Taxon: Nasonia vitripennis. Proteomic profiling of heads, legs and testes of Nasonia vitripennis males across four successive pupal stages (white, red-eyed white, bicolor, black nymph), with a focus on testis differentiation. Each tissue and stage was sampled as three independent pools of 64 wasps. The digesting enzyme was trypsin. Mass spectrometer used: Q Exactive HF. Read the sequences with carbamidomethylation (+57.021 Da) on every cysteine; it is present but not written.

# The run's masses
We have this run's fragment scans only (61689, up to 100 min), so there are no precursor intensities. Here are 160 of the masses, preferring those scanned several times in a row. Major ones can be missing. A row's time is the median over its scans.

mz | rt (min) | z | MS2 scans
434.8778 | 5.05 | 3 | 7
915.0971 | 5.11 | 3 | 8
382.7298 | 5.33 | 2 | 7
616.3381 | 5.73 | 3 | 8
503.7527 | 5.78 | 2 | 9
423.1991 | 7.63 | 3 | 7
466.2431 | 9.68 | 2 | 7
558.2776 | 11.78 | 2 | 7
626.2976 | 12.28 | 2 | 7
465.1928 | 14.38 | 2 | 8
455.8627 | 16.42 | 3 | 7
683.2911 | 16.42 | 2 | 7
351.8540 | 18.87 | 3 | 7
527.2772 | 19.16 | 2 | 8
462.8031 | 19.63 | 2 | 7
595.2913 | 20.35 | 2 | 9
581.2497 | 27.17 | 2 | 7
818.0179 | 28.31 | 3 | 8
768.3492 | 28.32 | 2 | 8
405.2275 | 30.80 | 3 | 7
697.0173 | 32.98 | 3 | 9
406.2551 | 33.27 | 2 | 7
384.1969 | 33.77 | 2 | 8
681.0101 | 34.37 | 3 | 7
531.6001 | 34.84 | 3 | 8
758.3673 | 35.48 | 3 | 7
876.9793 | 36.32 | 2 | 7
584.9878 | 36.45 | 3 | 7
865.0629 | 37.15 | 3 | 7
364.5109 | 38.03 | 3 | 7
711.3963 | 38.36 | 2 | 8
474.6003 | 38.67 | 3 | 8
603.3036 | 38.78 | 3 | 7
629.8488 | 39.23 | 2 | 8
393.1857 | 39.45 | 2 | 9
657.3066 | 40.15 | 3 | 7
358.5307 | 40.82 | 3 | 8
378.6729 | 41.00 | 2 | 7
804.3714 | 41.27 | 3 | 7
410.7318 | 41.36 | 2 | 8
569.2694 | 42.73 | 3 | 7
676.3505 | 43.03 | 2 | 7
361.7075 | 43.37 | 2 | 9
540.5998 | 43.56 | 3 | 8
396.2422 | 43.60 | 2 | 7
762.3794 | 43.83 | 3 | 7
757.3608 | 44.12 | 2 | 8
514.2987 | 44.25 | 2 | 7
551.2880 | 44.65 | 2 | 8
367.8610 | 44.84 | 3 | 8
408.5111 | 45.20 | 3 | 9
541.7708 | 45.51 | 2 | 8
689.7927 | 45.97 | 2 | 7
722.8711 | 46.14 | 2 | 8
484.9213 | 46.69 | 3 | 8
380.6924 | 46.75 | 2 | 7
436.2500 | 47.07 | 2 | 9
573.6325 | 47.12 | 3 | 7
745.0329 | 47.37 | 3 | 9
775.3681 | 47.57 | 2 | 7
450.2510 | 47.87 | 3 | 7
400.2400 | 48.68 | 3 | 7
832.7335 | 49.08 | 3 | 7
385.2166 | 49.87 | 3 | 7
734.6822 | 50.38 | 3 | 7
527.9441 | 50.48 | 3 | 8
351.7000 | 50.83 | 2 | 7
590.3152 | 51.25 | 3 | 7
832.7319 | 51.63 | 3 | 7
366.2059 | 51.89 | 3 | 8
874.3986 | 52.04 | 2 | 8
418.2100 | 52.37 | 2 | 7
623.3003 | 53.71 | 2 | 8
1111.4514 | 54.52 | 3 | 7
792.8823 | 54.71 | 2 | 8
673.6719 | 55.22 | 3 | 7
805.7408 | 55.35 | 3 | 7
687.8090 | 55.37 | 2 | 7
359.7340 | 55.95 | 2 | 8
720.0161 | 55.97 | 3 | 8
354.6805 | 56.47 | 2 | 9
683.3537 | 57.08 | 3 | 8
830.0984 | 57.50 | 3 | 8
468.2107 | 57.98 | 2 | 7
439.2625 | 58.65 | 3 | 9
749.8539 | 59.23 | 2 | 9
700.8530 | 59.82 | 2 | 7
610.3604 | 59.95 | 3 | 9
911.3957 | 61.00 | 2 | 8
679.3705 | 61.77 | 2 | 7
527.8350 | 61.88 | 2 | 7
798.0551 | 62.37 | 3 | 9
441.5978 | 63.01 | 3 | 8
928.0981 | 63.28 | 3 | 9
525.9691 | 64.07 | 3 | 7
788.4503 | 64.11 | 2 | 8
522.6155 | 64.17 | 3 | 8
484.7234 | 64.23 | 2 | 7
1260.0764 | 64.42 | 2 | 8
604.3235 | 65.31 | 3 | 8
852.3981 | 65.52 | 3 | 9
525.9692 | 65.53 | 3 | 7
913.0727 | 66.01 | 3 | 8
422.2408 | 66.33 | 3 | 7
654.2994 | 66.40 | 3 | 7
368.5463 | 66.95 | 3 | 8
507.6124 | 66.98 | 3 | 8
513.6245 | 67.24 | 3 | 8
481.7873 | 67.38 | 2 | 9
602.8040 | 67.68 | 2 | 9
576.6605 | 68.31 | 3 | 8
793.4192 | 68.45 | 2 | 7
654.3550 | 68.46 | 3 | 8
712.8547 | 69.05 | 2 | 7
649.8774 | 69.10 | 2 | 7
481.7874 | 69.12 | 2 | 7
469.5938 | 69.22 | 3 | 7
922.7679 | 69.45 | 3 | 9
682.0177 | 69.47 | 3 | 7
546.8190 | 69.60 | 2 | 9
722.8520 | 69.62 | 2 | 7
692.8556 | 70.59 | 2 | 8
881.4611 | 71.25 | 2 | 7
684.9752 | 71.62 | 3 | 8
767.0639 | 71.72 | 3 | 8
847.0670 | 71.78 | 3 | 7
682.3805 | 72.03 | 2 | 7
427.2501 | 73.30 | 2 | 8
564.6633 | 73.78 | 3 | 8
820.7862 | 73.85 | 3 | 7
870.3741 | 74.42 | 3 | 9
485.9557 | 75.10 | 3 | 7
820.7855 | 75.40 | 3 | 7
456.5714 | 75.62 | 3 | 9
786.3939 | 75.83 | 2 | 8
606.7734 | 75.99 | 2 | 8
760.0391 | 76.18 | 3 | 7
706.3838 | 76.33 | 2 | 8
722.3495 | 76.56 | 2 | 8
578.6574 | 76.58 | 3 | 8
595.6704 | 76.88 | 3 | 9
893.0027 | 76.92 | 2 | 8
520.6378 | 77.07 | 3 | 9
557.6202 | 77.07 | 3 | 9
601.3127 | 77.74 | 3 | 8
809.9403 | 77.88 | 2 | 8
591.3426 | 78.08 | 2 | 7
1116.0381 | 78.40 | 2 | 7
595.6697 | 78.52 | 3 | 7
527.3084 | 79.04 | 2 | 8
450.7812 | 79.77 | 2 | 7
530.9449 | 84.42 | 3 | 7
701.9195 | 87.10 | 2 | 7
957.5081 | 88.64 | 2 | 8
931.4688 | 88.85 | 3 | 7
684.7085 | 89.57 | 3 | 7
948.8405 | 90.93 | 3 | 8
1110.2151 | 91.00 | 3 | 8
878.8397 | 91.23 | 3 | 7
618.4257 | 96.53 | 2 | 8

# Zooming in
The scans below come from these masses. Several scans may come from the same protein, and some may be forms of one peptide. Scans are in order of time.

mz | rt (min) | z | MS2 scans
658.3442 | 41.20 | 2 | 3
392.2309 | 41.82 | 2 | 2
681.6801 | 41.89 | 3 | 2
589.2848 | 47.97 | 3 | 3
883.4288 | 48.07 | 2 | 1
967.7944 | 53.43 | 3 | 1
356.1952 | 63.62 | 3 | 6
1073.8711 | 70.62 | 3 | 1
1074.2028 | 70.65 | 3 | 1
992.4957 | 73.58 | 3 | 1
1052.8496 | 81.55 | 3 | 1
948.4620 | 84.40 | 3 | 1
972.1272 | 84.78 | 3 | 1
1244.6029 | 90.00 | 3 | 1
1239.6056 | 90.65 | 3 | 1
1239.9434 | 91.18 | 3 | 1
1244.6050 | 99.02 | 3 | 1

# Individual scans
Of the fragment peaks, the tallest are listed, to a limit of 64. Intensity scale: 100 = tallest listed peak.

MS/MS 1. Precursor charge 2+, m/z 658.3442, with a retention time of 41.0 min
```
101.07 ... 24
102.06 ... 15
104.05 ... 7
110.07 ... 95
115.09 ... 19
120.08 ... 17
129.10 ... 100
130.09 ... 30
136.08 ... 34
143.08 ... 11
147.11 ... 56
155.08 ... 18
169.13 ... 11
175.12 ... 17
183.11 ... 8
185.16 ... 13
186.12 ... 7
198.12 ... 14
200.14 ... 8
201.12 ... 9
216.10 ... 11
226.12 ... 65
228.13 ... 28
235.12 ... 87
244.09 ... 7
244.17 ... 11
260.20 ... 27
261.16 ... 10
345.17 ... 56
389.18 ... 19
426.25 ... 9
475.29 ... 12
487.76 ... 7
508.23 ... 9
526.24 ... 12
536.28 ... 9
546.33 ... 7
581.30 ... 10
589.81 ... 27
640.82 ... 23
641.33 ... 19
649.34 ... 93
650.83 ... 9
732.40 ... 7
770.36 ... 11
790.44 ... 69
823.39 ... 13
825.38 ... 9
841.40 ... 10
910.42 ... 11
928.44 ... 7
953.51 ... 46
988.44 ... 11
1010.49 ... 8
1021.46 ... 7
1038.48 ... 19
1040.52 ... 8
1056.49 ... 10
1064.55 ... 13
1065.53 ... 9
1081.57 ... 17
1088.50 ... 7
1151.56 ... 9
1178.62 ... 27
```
Annotated peaks: {"147.11": "y1", "260.20": "y2", "475.29": "y4", "546.33": "y5", "790.44": "y7", "953.51": "y8", "1081.57": "y9", "1178.62": "y10", "589.81": "y10++", "235.12": "b2", "526.24": "b4", "770.36": "b6", "841.40": "b7", "928.44": "b8", "1056.49": "b9", "129.10": "y1-H2O", "130.09": "y1-NH3", "581.30": "y10-NH3++", "345.17": "b3-H2O", "508.23": "b4-H2O", "823.39": "b7-H2O", "910.42": "b8-H2O", "1038.48": "b9-H2O", "1151.56": "b10-H2O", "649.34": "p-H2O++", "198.12": "int. PQ-CO", "216.10": "int. SQ", "226.12": "int. PQ", "389.18": "int. PQY", "101.07": "imm. Q", "110.07": "imm. H", "120.08": "imm. F", "136.08": "imm. Y"}
Sequence: HPQYPFASQLK (0.99)
Source protein: NADP-dependent oxidoreductase domain-containing protein (100114086, A0A7M7GCF8)

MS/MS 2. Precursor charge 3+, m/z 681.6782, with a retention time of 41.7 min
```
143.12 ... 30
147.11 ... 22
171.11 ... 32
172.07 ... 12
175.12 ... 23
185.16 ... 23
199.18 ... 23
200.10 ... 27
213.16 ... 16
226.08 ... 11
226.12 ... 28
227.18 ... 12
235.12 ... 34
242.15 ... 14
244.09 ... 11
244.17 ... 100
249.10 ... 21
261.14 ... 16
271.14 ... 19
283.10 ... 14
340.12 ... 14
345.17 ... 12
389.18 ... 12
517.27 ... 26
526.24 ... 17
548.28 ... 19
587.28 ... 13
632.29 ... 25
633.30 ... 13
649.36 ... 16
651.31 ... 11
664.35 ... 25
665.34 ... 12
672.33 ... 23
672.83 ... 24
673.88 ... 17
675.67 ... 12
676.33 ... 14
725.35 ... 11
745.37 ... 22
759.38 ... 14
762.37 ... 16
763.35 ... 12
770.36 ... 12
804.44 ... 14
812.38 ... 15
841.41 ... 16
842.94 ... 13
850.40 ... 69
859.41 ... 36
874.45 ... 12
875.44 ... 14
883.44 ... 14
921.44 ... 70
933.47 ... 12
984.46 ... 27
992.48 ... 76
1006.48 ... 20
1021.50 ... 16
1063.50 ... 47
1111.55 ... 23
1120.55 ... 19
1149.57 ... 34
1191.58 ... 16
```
Compared with scan 1, this peptide measures about 727.34 Da heavier. Recurring here: scan 1's b2, b4, b6 and b7. Shifted by that mass: that scan's y1 to 874.45 (y7 here).
Annotated peaks: {"261.14": "y2", "874.45": "y7", "235.12": "b2", "526.24": "b4", "770.36": "b6", "841.41": "b7", "345.17": "b3-H2O", "762.37": "b13-NH3++", "883.44": "b15-NH3++", "675.67": "p-H2O+++"}
Sequence: HPQYPFASQLKNENKIE (0.90)
Source protein: NADP-dependent oxidoreductase domain-containing protein (100114086, A0A7M7GCF8)
Another precursor seems to contribute: GNQGFNLDSADPK [z=2] - y1 147.11, b2 172.07, y2 244.17, y6 632.29, y7 745.37, y8 859.41, y9 1006.48, y10 1063.50

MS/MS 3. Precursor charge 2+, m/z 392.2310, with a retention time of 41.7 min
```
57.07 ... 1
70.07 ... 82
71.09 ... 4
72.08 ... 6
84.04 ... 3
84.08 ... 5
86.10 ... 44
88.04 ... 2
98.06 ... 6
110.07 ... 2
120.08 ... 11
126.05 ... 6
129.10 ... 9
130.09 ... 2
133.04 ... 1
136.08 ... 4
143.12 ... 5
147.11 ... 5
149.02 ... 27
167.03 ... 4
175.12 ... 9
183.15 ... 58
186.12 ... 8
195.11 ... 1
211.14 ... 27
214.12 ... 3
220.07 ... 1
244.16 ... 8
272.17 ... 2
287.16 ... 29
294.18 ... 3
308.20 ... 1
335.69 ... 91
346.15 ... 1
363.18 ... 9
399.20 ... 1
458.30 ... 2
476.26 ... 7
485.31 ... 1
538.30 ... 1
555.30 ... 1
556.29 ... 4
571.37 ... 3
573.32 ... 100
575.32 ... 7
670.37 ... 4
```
Annotated peaks: {"175.12": "y1", "363.18": "y3", "476.26": "y4", "573.32": "y5", "287.16": "y5++", "670.37": "y6", "335.69": "y6++", "211.14": "b2", "308.20": "b3", "346.15": "y3-NH3", "556.29": "y5-NH3", "183.15": "a2", "195.11": "int. PP", "399.20": "int. PIGM", "70.07": "imm. P", "86.10": "imm. L/I"}
Sequence: LPPIGMR (0.99)
Source protein: NADP-dependent oxidoreductase domain-containing protein (100114086, A0A7M7GCF8)

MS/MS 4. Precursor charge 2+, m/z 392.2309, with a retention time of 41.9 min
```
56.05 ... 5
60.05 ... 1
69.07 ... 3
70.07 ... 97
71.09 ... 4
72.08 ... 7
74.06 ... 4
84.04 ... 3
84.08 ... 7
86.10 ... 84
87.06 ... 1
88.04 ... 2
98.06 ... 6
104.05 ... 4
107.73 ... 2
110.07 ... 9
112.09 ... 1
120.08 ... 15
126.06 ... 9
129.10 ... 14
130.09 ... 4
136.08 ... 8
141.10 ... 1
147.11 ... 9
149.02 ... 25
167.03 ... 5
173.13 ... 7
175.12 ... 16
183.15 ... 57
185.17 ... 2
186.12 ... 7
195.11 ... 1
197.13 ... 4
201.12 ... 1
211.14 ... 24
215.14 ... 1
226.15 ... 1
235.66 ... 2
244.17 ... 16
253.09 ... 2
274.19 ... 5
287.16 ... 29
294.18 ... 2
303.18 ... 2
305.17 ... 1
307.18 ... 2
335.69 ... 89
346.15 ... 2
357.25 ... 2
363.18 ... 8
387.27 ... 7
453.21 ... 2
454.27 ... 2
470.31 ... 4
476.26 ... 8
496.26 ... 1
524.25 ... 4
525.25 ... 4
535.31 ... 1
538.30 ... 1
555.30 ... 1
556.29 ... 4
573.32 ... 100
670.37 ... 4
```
Same precursor as scan 3 and at about the same time. The peaks in common include scan 3's b2, y1, y3, y4, y5, y5++, y6 and y6++.
Annotated peaks: {"175.12": "y1", "363.18": "y3", "476.26": "y4", "573.32": "y5", "287.16": "y5++", "670.37": "y6", "335.69": "y6++", "211.14": "b2", "346.15": "y3-NH3", "556.29": "y5-NH3", "183.15": "a2", "195.11": "int. PP", "496.26": "int. PPIGM", "70.07": "imm. P", "86.10": "imm. L/I", "104.05": "imm. M", "112.09": "imm. R-NH3"}
Sequence: LPPIGMR (0.99)
Source protein: NADP-dependent oxidoreductase domain-containing protein (100114086, A0A7M7GCF8)

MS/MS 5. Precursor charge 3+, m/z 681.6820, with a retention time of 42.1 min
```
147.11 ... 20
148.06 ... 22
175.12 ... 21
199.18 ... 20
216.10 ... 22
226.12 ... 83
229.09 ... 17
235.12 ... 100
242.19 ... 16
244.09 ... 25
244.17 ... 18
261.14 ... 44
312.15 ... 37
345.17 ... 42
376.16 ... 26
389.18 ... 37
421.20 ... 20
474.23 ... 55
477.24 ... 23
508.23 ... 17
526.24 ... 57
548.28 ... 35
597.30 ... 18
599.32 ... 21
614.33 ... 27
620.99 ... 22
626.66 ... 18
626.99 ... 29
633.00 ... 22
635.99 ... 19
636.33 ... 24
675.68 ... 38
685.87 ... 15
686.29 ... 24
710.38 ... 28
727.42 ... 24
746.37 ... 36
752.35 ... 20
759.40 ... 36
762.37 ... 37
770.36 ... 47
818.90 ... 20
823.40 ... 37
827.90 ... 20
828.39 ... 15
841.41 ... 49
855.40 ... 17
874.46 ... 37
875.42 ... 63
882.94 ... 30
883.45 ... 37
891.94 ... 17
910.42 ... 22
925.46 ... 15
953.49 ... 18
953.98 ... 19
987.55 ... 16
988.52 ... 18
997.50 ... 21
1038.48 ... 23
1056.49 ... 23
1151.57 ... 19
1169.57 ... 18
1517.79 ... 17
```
Same precursor as scan 2 and at about the same time. Shared peaks include that scan's b2, b4, b6, b7, y2 and y7.
Annotated peaks: {"148.06": "y1", "261.14": "y2", "746.37": "y6", "874.46": "y7", "987.55": "y8", "1517.79": "y13", "759.40": "y13++", "953.49": "y16++", "635.99": "y16+++", "235.12": "b2", "526.24": "b4", "312.15": "b5++", "770.36": "b6", "841.41": "b7", "421.20": "b7++", "1056.49": "b9", "1169.57": "b10", "827.90": "b14++", "891.94": "b15++", "345.17": "b3-H2O", "508.23": "b4-H2O", "752.35": "b6-H2O", "823.40": "b7-H2O", "910.42": "b8-H2O", "1038.48": "b9-H2O", "1151.57": "b10-H2O", "818.90": "b14-H2O++", "882.94": "b15-H2O++", "675.68": "p-H2O+++", "216.10": "int. SQ", "226.12": "int. PQ", "242.19": "int. LK", "244.09": "int. NE", "389.18": "int. PQY", "636.33": "y16+++ isotope", "883.45": "b15-H2O++ isotope"}
Sequence: HPQYPFASQLKNENKIE (0.99)
Source protein: NADP-dependent oxidoreductase domain-containing protein (100114086, A0A7M7GCF8)

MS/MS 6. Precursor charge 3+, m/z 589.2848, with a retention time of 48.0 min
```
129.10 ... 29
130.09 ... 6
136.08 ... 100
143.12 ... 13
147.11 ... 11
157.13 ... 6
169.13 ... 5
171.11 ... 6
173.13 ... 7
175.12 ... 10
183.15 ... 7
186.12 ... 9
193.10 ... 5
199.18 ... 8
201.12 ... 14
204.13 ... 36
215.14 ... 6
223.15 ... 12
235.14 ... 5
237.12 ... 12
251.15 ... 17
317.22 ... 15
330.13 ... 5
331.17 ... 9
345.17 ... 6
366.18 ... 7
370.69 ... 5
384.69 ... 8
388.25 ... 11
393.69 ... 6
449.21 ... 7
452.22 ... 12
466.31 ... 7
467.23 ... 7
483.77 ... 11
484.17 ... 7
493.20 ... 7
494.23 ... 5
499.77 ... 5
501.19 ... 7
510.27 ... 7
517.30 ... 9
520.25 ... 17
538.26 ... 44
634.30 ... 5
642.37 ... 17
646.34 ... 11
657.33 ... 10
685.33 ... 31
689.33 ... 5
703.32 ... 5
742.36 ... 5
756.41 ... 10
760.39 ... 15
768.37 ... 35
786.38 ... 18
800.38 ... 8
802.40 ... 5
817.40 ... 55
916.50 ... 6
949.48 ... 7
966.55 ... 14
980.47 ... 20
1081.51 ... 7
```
Annotated peaks: {"147.11": "y1", "204.13": "y2", "317.22": "y3", "388.25": "y4", "517.30": "y5", "646.34": "y6", "760.39": "y7", "817.40": "y8", "980.47": "y9", "1081.51": "y10", "251.15": "b2", "366.18": "b3", "467.23": "b4", "538.26": "b5", "685.33": "b6", "786.38": "b7", "393.69": "b7++", "129.10": "y1-H2O", "130.09": "y1-NH3", "186.12": "y2-H2O", "800.38": "y8-NH3", "449.21": "b4-H2O", "520.25": "b5-H2O", "768.37": "b7-H2O", "384.69": "b7-H2O++", "223.15": "a2", "510.27": "a5", "143.12": "int. IG-CO", "171.11": "int. IG", "330.13": "int. EEA", "136.08": "imm. Y"}
Sequence: HIDTAFTYGNEEAIGK (0.99)
Source protein: NADP-dependent oxidoreductase domain-containing protein (100114086, A0A7M7GCF8)

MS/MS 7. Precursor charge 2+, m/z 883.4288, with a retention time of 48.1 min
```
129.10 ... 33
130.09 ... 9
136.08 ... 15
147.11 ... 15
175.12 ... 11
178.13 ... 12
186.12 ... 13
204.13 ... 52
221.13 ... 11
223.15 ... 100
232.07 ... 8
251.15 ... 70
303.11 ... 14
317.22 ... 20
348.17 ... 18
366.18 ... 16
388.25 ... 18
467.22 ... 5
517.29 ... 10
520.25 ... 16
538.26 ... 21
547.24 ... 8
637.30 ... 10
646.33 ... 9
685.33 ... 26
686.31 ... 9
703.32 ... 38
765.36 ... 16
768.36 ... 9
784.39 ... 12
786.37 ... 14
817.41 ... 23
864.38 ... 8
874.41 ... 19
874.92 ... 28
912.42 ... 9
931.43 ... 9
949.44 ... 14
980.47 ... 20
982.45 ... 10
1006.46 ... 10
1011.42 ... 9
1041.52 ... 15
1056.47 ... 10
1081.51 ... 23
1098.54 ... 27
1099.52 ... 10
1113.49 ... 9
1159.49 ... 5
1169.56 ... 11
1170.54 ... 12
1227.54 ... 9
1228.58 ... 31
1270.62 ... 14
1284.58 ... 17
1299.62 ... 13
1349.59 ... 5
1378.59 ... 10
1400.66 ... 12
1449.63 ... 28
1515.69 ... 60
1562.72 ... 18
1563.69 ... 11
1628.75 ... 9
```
Same neutral mass as scan 6, at another charge and at about the same time. Shared peaks include scan 6's y1, y2, y3, y4, y5, y8, y9 and y10.
Annotated peaks: {"147.11": "y1", "204.13": "y2", "317.22": "y3", "388.25": "y4", "517.29": "y5", "817.41": "y8", "980.47": "y9", "1081.51": "y10", "1228.58": "y11", "1299.62": "y12", "1400.66": "y13", "1515.69": "y14", "1628.75": "y15", "251.15": "b2", "366.18": "b3", "467.22": "b4", "538.26": "b5", "685.33": "b6", "786.37": "b7", "949.44": "b8", "1006.46": "b9", "1378.59": "b12", "1449.63": "b13", "1562.72": "b14", "129.10": "y1-H2O", "130.09": "y1-NH3", "186.12": "y2-H2O", "348.17": "b3-H2O", "520.25": "b5-H2O", "768.36": "b7-H2O", "931.43": "b8-H2O", "223.15": "a2", "874.41": "p-H2O++", "874.92": "p-NH3++", "136.08": "imm. Y"}
Sequence: HIDTAFTYGNEEAIGK (0.90)
Source protein: NADP-dependent oxidoreductase domain-containing protein (100114086, A0A7M7GCF8)
Another precursor seems to contribute: QAPSLTAGPQLPNCNAK [z=2] - y6 703.32, y9 1041.52, y10 1098.54, y11 1169.56, y12 1270.62

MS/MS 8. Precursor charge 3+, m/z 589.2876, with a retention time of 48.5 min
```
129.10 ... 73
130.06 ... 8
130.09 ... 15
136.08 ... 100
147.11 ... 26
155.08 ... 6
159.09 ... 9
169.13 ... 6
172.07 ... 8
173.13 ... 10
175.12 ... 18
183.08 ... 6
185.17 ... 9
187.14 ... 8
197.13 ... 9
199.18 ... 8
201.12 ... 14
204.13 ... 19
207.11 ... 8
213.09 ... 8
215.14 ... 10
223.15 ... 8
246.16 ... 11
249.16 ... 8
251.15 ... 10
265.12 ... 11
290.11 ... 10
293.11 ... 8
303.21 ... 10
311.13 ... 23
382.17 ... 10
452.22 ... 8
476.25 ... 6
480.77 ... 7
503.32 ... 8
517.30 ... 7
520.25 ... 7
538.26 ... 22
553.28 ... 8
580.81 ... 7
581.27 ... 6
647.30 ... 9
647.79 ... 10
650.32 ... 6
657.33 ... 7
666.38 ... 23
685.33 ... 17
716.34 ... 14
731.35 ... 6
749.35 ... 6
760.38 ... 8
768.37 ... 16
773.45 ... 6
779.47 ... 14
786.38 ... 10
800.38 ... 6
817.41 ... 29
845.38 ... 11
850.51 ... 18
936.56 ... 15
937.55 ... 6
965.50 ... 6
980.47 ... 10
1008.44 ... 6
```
Same neutral mass as scan 7, in a different charge state and at about the same time. Shared peaks include that scan's b5, b6, b7, y1, y2, y5, y8 and y9.
Annotated peaks: {"147.11": "y1", "204.13": "y2", "517.30": "y5", "760.38": "y7", "817.41": "y8", "980.47": "y9", "251.15": "b2", "538.26": "b5", "685.33": "b6", "786.38": "b7", "129.10": "y1-H2O", "130.09": "y1-NH3", "800.38": "y8-NH3", "749.35": "y14-H2O++", "520.25": "b5-H2O", "768.37": "b7-H2O", "223.15": "a2", "136.08": "imm. Y"}
Sequence: HIDTAFTYGNEEAIGK (0.99)
Source protein: NADP-dependent oxidoreductase domain-containing protein (100114086, A0A7M7GCF8)
Another precursor seems to contribute: GNYEYFMQK [z=2] - b2 172.07, y4 553.28, y5 716.34, y6 845.38, y7 1008.44

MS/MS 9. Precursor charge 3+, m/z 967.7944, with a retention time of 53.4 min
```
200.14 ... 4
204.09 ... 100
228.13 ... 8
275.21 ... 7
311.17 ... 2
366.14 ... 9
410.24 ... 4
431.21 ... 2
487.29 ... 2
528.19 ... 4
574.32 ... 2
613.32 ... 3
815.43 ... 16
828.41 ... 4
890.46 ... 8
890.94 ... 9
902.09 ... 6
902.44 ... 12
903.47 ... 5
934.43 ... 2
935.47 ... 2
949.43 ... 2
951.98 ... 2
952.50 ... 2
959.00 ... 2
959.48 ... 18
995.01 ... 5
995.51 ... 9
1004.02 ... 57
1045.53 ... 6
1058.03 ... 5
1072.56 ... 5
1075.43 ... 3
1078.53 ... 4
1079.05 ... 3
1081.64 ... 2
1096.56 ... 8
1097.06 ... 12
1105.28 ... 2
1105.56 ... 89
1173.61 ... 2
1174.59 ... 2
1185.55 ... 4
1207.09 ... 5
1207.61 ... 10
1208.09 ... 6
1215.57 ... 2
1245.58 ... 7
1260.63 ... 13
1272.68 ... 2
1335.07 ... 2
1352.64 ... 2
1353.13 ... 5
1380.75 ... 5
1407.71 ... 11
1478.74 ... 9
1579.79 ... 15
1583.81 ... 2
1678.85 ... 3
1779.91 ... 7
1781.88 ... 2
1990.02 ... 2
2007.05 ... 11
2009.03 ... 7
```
Annotated peaks: {"275.21": "y2", "487.29": "y4", "574.32": "y5", "815.43": "y8", "902.44": "y9", "959.48": "y10", "1072.56": "y11", "1173.61": "y12", "1260.63": "y13", "1407.71": "y14", "1478.74": "y15", "1579.79": "y16", "1678.85": "y17", "1779.91": "y18", "890.46": "y18++", "228.13": "b2", "935.47": "b9", "311.17": "b3-H2O", "410.24": "b4-H2O", "1174.59": "b12-H2O", "200.14": "a2", "204.09": "HexNAc oxonium", "366.14": "HexHexNAc oxonium", "528.19": "Hex2HexNAc oxonium", "1004.02": "Y0++", "1105.56": "Y1++", "1207.09": "Y2++", "2007.05": "Y0"}
Sequence: N(HexNAc2Hex3)ITVTAFSTLGSPGSSPDKK picked at isotope +2 (0.90)
Source protein: NADP-dependent oxidoreductase domain-containing protein (100114086, A0A7M7GCF8)

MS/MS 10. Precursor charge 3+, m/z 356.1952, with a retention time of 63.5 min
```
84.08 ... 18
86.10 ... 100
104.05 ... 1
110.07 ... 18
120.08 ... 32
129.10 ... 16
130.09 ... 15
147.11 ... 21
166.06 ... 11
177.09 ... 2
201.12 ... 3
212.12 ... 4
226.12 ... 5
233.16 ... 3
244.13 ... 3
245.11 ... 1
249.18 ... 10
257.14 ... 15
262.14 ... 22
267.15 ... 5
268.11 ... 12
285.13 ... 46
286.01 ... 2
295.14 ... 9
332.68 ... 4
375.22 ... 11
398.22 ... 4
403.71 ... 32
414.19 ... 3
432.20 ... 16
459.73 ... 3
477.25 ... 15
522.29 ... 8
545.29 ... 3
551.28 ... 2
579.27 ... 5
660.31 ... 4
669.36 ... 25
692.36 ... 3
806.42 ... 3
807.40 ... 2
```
Annotated peaks: {"147.11": "y1", "262.14": "y2", "375.22": "y3", "522.29": "y4", "669.36": "y5", "806.42": "y6", "403.71": "y6++", "477.25": "y7++", "398.22": "b3", "545.29": "b4", "692.36": "b5", "129.10": "y1-H2O", "130.09": "y1-NH3", "244.13": "y2-H2O", "245.11": "y2-NH3", "233.16": "a2", "257.14": "int. FH-CO", "267.15": "int. FF-CO", "285.13": "int. FH", "295.14": "int. FF", "432.20": "int. FHF", "579.27": "int. FHFF", "84.08": "imm. K-NH3", "86.10": "imm. L/I", "110.07": "imm. H", "120.08": "imm. F"}
Sequence: IFHFFIDK (0.99)
Source protein: NADP-dependent oxidoreductase domain-containing protein (100114086, A0A7M7GCF8)

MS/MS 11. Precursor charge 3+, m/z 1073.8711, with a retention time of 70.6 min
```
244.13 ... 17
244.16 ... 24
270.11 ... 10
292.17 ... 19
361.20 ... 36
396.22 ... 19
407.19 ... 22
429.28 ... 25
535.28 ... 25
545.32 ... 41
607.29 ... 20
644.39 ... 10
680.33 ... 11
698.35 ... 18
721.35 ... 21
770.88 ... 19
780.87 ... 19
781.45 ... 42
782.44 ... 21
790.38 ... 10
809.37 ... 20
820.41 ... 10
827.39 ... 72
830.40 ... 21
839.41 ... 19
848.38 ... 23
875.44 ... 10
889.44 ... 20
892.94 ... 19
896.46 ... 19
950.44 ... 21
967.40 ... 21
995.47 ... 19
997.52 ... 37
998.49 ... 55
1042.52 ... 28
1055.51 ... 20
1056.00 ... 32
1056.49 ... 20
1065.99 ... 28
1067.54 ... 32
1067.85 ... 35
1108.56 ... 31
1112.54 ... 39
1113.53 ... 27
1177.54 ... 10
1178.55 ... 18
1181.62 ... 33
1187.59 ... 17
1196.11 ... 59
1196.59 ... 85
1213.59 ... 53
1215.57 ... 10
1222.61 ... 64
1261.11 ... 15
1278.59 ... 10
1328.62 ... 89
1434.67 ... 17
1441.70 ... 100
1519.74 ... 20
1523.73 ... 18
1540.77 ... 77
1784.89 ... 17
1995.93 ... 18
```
Annotated peaks: {"361.20": "y2", "545.32": "y4", "644.39": "y5", "781.45": "y6", "896.46": "y7", "997.52": "y8", "1112.54": "y9", "1213.59": "y10", "607.29": "y10++", "1328.62": "y11", "1441.70": "y12", "721.35": "y12++", "1540.77": "y13", "770.88": "y13++", "820.41": "y14++", "1995.93": "y18", "998.49": "y18++", "1055.51": "y19++", "1196.11": "y22++", "244.13": "b2", "407.19": "b3", "535.28": "b4", "698.35": "b5", "827.39": "b6", "995.47": "b8", "1108.56": "b9", "1222.61": "b10", "1434.67": "b12", "839.41": "b15++", "1196.59": "y10-NH3", "1523.73": "y13-NH3", "1187.59": "y22-NH3++", "680.33": "b5-H2O", "809.37": "b6-H2O", "780.87": "b14-H2O++", "830.40": "b15-H2O++", "1278.59": "b23-H2O++", "1067.54": "p-NH3+++", "270.11": "int. PDG", "292.17": "int. KY", "396.22": "int. PALN", "1056.00": "y19++ isotope"}
Sequence: DKYKYEPALNPDGSVVLDTDTDHVAIWR picked at isotope +2 (0.99)
Source protein: NADP-dependent oxidoreductase domain-containing protein (100114086, A0A7M7GCF8)

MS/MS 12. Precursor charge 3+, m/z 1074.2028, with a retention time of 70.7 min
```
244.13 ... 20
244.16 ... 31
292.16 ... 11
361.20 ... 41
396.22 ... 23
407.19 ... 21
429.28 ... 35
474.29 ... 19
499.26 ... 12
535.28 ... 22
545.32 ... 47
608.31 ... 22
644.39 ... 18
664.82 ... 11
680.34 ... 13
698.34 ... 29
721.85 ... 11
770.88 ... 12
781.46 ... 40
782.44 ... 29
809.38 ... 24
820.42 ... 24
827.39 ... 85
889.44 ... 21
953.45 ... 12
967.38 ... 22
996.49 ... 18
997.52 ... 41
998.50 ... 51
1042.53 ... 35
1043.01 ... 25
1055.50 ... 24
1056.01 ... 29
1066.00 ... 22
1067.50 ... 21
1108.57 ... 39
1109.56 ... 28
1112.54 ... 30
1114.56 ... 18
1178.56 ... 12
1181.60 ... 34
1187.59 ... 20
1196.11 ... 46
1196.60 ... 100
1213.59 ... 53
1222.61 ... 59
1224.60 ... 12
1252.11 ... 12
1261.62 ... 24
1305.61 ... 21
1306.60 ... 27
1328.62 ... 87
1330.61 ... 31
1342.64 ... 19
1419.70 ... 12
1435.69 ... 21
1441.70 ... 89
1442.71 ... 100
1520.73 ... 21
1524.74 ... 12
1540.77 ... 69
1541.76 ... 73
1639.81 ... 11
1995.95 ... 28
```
Annotated peaks: {"361.20": "y2", "474.29": "y3", "545.32": "y4", "644.39": "y5", "781.46": "y6", "997.52": "y8", "499.26": "y8++", "1112.54": "y9", "1213.59": "y10", "1328.62": "y11", "664.82": "y11++", "1441.70": "y12", "1540.77": "y13", "770.88": "y13++", "1639.81": "y14", "820.42": "y14++", "1995.95": "y18", "998.50": "y18++", "1056.01": "y19++", "1196.60": "y22++", "1342.64": "y24++", "244.13": "b2", "407.19": "b3", "535.28": "b4", "698.34": "b5", "827.39": "b6", "1108.57": "b9", "1435.69": "b12", "889.44": "b16++", "1187.59": "y22-H2O++", "1252.11": "y23-H2O++", "680.34": "b5-H2O", "809.38": "b6-H2O", "1067.50": "p-H2O+++", "292.16": "int. KY", "1442.71": "y12 isotope"}
Sequence: DKYKYEPALN(deam)PDGSVVLDTDTDHVAIWR picked at isotope +2 (0.45); alternatively DKYKYEPALNPDGSVVLDTDTDHVAIWR picked at isotope +3 (0.45)
A deamidated peptide is hard to tell from a heavier isotope of the unmodified one.
Source protein: NADP-dependent oxidoreductase domain-containing protein (100114086, A0A7M7GCF8)

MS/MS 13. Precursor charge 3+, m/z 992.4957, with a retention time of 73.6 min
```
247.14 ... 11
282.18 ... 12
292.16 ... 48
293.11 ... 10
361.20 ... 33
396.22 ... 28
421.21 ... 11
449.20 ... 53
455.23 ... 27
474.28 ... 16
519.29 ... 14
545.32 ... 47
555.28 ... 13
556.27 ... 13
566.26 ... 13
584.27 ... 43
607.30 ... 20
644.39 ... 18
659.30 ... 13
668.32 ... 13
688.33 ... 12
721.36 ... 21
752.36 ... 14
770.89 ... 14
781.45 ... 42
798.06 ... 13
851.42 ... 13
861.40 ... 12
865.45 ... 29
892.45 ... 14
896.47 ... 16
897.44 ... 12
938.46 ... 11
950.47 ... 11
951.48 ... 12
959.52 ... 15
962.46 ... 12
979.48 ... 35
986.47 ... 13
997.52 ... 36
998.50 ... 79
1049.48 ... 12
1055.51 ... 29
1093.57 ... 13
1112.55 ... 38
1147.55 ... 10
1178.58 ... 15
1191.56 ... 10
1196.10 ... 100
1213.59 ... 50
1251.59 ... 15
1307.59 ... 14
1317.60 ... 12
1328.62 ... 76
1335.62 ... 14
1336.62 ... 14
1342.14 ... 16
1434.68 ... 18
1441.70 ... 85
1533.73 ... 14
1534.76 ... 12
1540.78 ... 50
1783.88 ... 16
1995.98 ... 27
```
Annotated peaks: {"361.20": "y2", "474.28": "y3", "545.32": "y4", "644.39": "y5", "781.45": "y6", "896.47": "y7", "997.52": "y8", "1112.55": "y9", "1213.59": "y10", "607.30": "y10++", "1328.62": "y11", "1441.70": "y12", "721.36": "y12++", "1540.78": "y13", "770.89": "y13++", "1783.88": "y16", "892.45": "y16++", "1995.98": "y18", "998.50": "y18++", "1055.51": "y19++", "1196.10": "y22++", "1342.14": "y24++", "292.16": "b2", "455.23": "b3", "584.27": "b4", "752.36": "b6", "865.45": "b7", "979.48": "b8", "1191.56": "b10", "1335.62": "b12", "668.32": "b12++", "1434.68": "b13", "1533.73": "b14", "566.26": "b4-H2O", "962.46": "b8-NH3", "1317.60": "b12-H2O", "659.30": "b12-H2O++", "556.27": "a4", "986.47": "p-NH3+++", "282.18": "int. PAL", "293.11": "int. YE", "396.22": "int. PALN", "421.21": "int. KYE", "555.28": "int. PDGSVV", "1336.62": "b12 isotope"}
Sequence: YKYEPALNPDGSVVLDTDTDHVAIWR picked at isotope +1 (0.99)
Source protein: NADP-dependent oxidoreductase domain-containing protein (100114086, A0A7M7GCF8)

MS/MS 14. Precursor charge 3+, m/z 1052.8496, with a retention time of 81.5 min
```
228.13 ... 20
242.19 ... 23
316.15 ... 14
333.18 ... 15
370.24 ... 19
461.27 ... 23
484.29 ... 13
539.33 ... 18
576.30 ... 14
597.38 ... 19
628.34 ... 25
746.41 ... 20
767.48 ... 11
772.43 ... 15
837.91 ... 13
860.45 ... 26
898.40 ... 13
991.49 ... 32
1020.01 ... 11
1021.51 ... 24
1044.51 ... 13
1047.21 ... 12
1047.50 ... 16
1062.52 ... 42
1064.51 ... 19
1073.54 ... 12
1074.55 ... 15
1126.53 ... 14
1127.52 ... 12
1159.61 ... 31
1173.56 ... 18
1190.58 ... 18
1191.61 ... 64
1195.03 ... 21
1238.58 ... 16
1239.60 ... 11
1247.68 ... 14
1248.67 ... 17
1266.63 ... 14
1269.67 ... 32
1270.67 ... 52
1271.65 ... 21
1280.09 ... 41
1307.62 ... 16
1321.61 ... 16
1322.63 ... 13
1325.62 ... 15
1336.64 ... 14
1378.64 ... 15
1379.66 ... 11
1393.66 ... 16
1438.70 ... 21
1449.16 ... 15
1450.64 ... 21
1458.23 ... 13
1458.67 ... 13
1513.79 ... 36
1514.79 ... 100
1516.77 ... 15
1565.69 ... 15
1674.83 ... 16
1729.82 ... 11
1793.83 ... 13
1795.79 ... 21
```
Annotated peaks: {"333.18": "y3", "461.27": "y4", "576.30": "y5", "746.41": "y7", "860.45": "y8", "991.49": "y9", "1062.52": "y10", "1190.58": "y11", "1321.61": "y12", "1450.64": "y13", "1565.69": "y14", "1795.79": "y16", "898.40": "y16++", "1195.03": "y21++", "1280.09": "y23++", "1336.64": "y24++", "1393.66": "y25++", "242.19": "b2", "370.24": "b3", "484.29": "b4", "597.38": "b5", "767.48": "b7", "1247.68": "b11", "1047.50": "b18++", "316.15": "y3-NH3", "1044.51": "y10-H2O", "1173.56": "y11-NH3", "1449.16": "y26-NH3++", "1159.61": "b10-NH3", "228.13": "int. NI"}
Sequence: IKQNIGIFDFALTEDEMQAMNGLDKGEK picked at isotope +1 (0.99)
Source protein: NADP-dependent oxidoreductase domain-containing protein (100114086, A0A7M7GCF8)

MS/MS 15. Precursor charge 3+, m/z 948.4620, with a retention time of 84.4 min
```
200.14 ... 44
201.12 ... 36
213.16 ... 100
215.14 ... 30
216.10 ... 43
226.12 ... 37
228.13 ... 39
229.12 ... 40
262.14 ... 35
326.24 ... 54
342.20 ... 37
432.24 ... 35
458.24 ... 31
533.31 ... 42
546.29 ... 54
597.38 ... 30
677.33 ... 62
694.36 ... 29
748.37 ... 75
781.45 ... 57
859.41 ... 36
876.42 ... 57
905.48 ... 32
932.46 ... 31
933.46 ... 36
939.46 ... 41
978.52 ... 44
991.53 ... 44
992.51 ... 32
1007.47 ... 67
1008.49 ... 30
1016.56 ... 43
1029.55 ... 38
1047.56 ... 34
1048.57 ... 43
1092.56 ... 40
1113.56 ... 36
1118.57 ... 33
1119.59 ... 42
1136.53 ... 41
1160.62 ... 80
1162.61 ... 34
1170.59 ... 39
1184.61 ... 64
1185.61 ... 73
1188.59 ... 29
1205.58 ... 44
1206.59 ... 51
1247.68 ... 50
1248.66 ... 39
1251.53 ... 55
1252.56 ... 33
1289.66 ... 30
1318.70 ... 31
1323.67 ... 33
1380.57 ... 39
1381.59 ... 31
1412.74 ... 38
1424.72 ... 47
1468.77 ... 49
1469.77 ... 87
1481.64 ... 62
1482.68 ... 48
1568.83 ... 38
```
Annotated peaks: {"262.14": "y2", "432.24": "y4", "546.29": "y5", "677.33": "y6", "748.37": "y7", "876.42": "y8", "1007.47": "y9", "1136.53": "y10", "1251.53": "y11", "1380.57": "y12", "1481.64": "y13", "597.38": "b5", "1029.55": "b9", "1247.68": "b11", "1205.58": "b21++", "859.41": "y8-NH3"}
Sequence: IKQNIGIFDFALTEDEMQAMNGLDK picked at isotope +2 (0.90); alternatively IKQN(deam)IGIFDFALTEDEMQAMNGLDK picked at isotope +1 (0.05)
A deamidated peptide is hard to tell from a heavier isotope of the unmodified one.
Source protein: NADP-dependent oxidoreductase domain-containing protein (100114086, A0A7M7GCF8)

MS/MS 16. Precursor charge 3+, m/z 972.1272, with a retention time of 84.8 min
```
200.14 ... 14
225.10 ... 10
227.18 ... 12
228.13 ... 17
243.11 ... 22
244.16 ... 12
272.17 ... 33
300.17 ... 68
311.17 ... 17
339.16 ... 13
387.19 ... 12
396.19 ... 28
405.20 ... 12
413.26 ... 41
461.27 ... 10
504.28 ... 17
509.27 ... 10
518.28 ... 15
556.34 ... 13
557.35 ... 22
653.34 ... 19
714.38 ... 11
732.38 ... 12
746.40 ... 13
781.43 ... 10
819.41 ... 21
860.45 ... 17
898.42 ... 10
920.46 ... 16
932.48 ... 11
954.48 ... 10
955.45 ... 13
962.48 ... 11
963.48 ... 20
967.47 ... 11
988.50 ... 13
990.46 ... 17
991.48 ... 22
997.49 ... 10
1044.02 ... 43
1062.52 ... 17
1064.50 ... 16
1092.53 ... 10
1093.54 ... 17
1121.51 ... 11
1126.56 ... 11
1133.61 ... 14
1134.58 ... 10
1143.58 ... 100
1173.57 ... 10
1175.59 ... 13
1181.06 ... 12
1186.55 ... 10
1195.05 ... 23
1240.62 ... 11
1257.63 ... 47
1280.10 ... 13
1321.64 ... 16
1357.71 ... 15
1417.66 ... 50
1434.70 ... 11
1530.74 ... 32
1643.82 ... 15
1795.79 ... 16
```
Annotated peaks: {"461.27": "y4", "746.40": "y7", "860.45": "y8", "991.48": "y9", "1062.52": "y10", "1321.64": "y12", "1795.79": "y16", "990.46": "y18++", "1121.51": "y20++", "1195.05": "y21++", "1280.10": "y23++", "243.11": "b2", "1173.57": "y11-NH3", "225.10": "b2-H2O", "339.16": "b3-NH3", "396.19": "b4-NH3", "509.27": "b5-NH3", "988.50": "b9-H2O"}
Sequence: QNIGIFDFALTEDEMQAMNGLDKGEK (0.90)
Source protein: NADP-dependent oxidoreductase domain-containing protein (100114086, A0A7M7GCF8)

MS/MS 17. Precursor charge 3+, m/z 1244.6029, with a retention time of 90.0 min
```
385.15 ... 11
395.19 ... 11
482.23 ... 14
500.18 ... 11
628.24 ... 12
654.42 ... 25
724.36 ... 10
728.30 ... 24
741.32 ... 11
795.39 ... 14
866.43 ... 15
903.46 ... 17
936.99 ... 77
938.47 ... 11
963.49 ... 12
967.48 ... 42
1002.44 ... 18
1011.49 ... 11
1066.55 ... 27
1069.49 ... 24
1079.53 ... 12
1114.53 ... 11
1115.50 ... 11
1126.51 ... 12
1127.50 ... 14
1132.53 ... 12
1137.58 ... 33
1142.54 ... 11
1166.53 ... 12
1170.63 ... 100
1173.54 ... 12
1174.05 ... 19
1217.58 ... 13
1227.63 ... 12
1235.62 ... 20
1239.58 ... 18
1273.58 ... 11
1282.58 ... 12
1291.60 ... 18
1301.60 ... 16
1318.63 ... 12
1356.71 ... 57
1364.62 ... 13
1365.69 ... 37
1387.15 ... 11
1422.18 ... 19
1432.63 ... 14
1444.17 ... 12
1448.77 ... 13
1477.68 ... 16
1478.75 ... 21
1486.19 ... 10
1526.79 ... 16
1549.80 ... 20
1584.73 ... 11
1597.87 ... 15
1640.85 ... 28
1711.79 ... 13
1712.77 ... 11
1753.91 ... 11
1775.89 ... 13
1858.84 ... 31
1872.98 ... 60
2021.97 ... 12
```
Annotated peaks: {"724.36": "y6", "795.39": "y7", "866.43": "y8", "967.48": "y9", "1066.55": "y10", "1137.58": "y11", "1365.69": "y13", "1549.80": "y15", "1775.89": "y17", "1872.98": "y18", "936.99": "y18++", "482.23": "b5", "728.30": "b7", "1069.49": "b10", "1126.51": "b11", "1239.58": "b12", "1711.79": "b16", "1858.84": "b17", "395.19": "int. PPEA", "1127.50": "b11 isotope"}
Sequence: LSSGHDMPMIGLGTWQM(ox)PPEAIEVAVTAALESGYR picked at isotope +1 (0.80); alternatively LSSGHDMPMIGLGTWQ(deam)M(ox)PPEAIEVAVTAALESGYR (0.05)
A deamidated peptide is hard to tell from a heavier isotope of the unmodified one.
Source protein: NADP-dependent oxidoreductase domain-containing protein (100114086, A0A7M7GCF8)

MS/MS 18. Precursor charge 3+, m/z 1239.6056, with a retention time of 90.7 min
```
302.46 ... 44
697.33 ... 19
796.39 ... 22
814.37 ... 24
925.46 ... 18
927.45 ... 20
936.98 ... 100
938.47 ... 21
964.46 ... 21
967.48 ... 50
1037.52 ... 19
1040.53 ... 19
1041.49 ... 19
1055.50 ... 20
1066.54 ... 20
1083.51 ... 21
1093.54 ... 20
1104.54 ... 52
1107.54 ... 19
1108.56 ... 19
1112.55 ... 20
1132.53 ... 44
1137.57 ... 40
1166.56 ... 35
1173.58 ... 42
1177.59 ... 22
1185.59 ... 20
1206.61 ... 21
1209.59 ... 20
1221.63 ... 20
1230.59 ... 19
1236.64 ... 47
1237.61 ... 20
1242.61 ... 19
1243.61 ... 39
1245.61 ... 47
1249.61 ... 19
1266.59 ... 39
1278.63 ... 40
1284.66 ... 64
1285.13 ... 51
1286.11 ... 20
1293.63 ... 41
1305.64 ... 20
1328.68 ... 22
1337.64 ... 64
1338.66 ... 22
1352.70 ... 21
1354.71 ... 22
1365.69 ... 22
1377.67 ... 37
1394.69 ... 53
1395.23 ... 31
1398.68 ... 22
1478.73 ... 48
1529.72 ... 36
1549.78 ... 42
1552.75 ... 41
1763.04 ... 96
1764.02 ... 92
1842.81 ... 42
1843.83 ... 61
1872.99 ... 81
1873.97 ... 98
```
Annotated peaks: {"967.48": "y9", "1066.54": "y10", "1137.57": "y11", "1236.64": "y12", "1365.69": "y13", "1549.78": "y15", "1872.99": "y18", "936.98": "y18++", "1842.81": "b17", "1083.51": "b20++", "1552.75": "b30++", "1286.11": "y24-H2O++", "1166.56": "b22-H2O++", "1843.83": "b17 isotope"}
Sequence: LSSGHDMPMIGLGTWQMPPEAIEVAVTAALESGYR picked at isotope +2 (0.60)
Source protein: NADP-dependent oxidoreductase domain-containing protein (100114086, A0A7M7GCF8), if the peptide is right

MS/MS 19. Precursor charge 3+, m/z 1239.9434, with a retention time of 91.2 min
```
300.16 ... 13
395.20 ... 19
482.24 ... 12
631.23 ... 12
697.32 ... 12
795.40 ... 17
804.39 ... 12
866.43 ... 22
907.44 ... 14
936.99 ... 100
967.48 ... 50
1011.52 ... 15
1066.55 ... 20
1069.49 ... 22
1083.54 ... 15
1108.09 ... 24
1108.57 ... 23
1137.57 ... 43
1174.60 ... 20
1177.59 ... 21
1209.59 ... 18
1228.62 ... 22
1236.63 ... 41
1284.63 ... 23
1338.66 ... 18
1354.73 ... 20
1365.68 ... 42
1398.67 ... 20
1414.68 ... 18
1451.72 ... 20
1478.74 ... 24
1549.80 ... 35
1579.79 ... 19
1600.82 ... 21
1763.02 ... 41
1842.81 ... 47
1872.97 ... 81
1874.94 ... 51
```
Annotated peaks: {"395.20": "y3", "795.40": "y7", "866.43": "y8", "967.48": "y9", "1066.55": "y10", "1137.57": "y11", "1236.63": "y12", "1365.68": "y13", "1549.80": "y15", "1872.97": "y18", "936.99": "y18++", "482.24": "b5", "1069.49": "b10", "1842.81": "b17", "1451.72": "b28-H2O++"}
Sequence: LSSGHDMPMIGLGTWQMPPEAIEVAVTAALESGYR picked at isotope +3 (0.90)
Source protein: NADP-dependent oxidoreductase domain-containing protein (100114086, A0A7M7GCF8)

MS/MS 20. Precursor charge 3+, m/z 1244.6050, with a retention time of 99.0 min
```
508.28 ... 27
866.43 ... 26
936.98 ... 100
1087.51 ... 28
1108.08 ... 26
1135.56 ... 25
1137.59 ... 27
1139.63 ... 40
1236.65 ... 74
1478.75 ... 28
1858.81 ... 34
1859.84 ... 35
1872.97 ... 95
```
Annotated peaks: {"866.43": "y8", "1137.59": "y11", "1236.65": "y12", "1872.97": "y18", "936.98": "y18++", "1858.81": "b17", "508.28": "int. PPEAI"}
Sequence: LSSGHDMPM(ox)IGLGTWQMPPEAIEVAVTAALESGYR picked at isotope +1 (0.20); alternatively LSSGHDM(ox)PMIGLGTWQMPPEAIEVAVTAALESGYR picked at isotope +1 (0.20); alternatively LSSGHDMPMIGLGTWQM(ox)PPEAIEVAVTAALESGYR picked at isotope +1 (0.15); alternatively LSSGHDMPMIGLGTW(ox)QMPPEAIEVAVTAALESGYR picked at isotope +1 (0.05)
Too few site-determining ions to place the modification firmly.
Source protein: NADP-dependent oxidoreductase domain-containing protein (100114086, A0A7M7GCF8), if the peptide is right

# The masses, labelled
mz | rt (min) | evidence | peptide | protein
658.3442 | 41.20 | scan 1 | HPQYPFASQLK | NADP-dependent oxidoreductase domain-containing protein (A0A7M7GCF8)
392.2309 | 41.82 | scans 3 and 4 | LPPIGMR | NADP-dependent oxidoreductase domain-containing protein (A0A7M7GCF8)
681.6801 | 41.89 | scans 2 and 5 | HPQYPFASQLKNENKIE | NADP-dependent oxidoreductase domain-containing protein (A0A7M7GCF8)
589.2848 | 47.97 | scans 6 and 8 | HIDTAFTYGNEEAIGK | NADP-dependent oxidoreductase domain-containing protein (A0A7M7GCF8)
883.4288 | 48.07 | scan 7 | HIDTAFTYGNEEAIGK | NADP-dependent oxidoreductase domain-containing protein (A0A7M7GCF8)
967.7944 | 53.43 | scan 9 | N(HexNAc2Hex3)ITVTAFSTLGSPGSSPDKK picked at isotope +2 | NADP-dependent oxidoreductase domain-containing protein (A0A7M7GCF8)
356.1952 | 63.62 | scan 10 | IFHFFIDK | NADP-dependent oxidoreductase domain-containing protein (A0A7M7GCF8)
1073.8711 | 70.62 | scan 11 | DKYKYEPALNPDGSVVLDTDTDHVAIWR picked at isotope +2 | NADP-dependent oxidoreductase domain-containing protein (A0A7M7GCF8)
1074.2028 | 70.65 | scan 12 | DKYKYEPALN(deam)PDGSVVLDTDTDHVAIWR picked at isotope +2 (uncertain) | NADP-dependent oxidoreductase domain-containing protein (A0A7M7GCF8)
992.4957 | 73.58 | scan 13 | YKYEPALNPDGSVVLDTDTDHVAIWR picked at isotope +1 | NADP-dependent oxidoreductase domain-containing protein (A0A7M7GCF8)
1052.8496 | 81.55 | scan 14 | IKQNIGIFDFALTEDEMQAMNGLDKGEK picked at isotope +1 | NADP-dependent oxidoreductase domain-containing protein (A0A7M7GCF8)
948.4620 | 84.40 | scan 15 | IKQNIGIFDFALTEDEMQAMNGLDK picked at isotope +2 | NADP-dependent oxidoreductase domain-containing protein (A0A7M7GCF8)
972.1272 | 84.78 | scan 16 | QNIGIFDFALTEDEMQAMNGLDKGEK | NADP-dependent oxidoreductase domain-containing protein (A0A7M7GCF8)
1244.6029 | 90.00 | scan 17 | LSSGHDMPMIGLGTWQM(ox)PPEAIEVAVTAALESGYR picked at isotope +1 (uncertain) | NADP-dependent oxidoreductase domain-containing protein (A0A7M7GCF8)
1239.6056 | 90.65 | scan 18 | LSSGHDMPMIGLGTWQMPPEAIEVAVTAALESGYR picked at isotope +2 (uncertain) | NADP-dependent oxidoreductase domain-containing protein (A0A7M7GCF8), if the peptide is right
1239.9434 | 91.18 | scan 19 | LSSGHDMPMIGLGTWQMPPEAIEVAVTAALESGYR picked at isotope +3 | NADP-dependent oxidoreductase domain-containing protein (A0A7M7GCF8)
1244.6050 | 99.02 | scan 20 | LSSGHDMPM(ox)IGLGTWQMPPEAIEVAVTAALESGYR picked at isotope +1 (only a guess) | NADP-dependent oxidoreductase domain-containing protein (A0A7M7GCF8), if the peptide is right

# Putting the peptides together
- Scans 1, 2, 3, 4, 5, 6, 7, 8, 9, 10, 11, 12, 13, 14, 15, 16, 17 and 19: 12 peptides of NADP-dependent oxidoreductase domain-containing protein (100114086, A0A7M7GCF8). These scans cover residues 30-80, 101-107, 141-168, 227-246, 298-325, 328-335 and 340-356 of its 356 residues. Scans 18 and 20 may belong here too.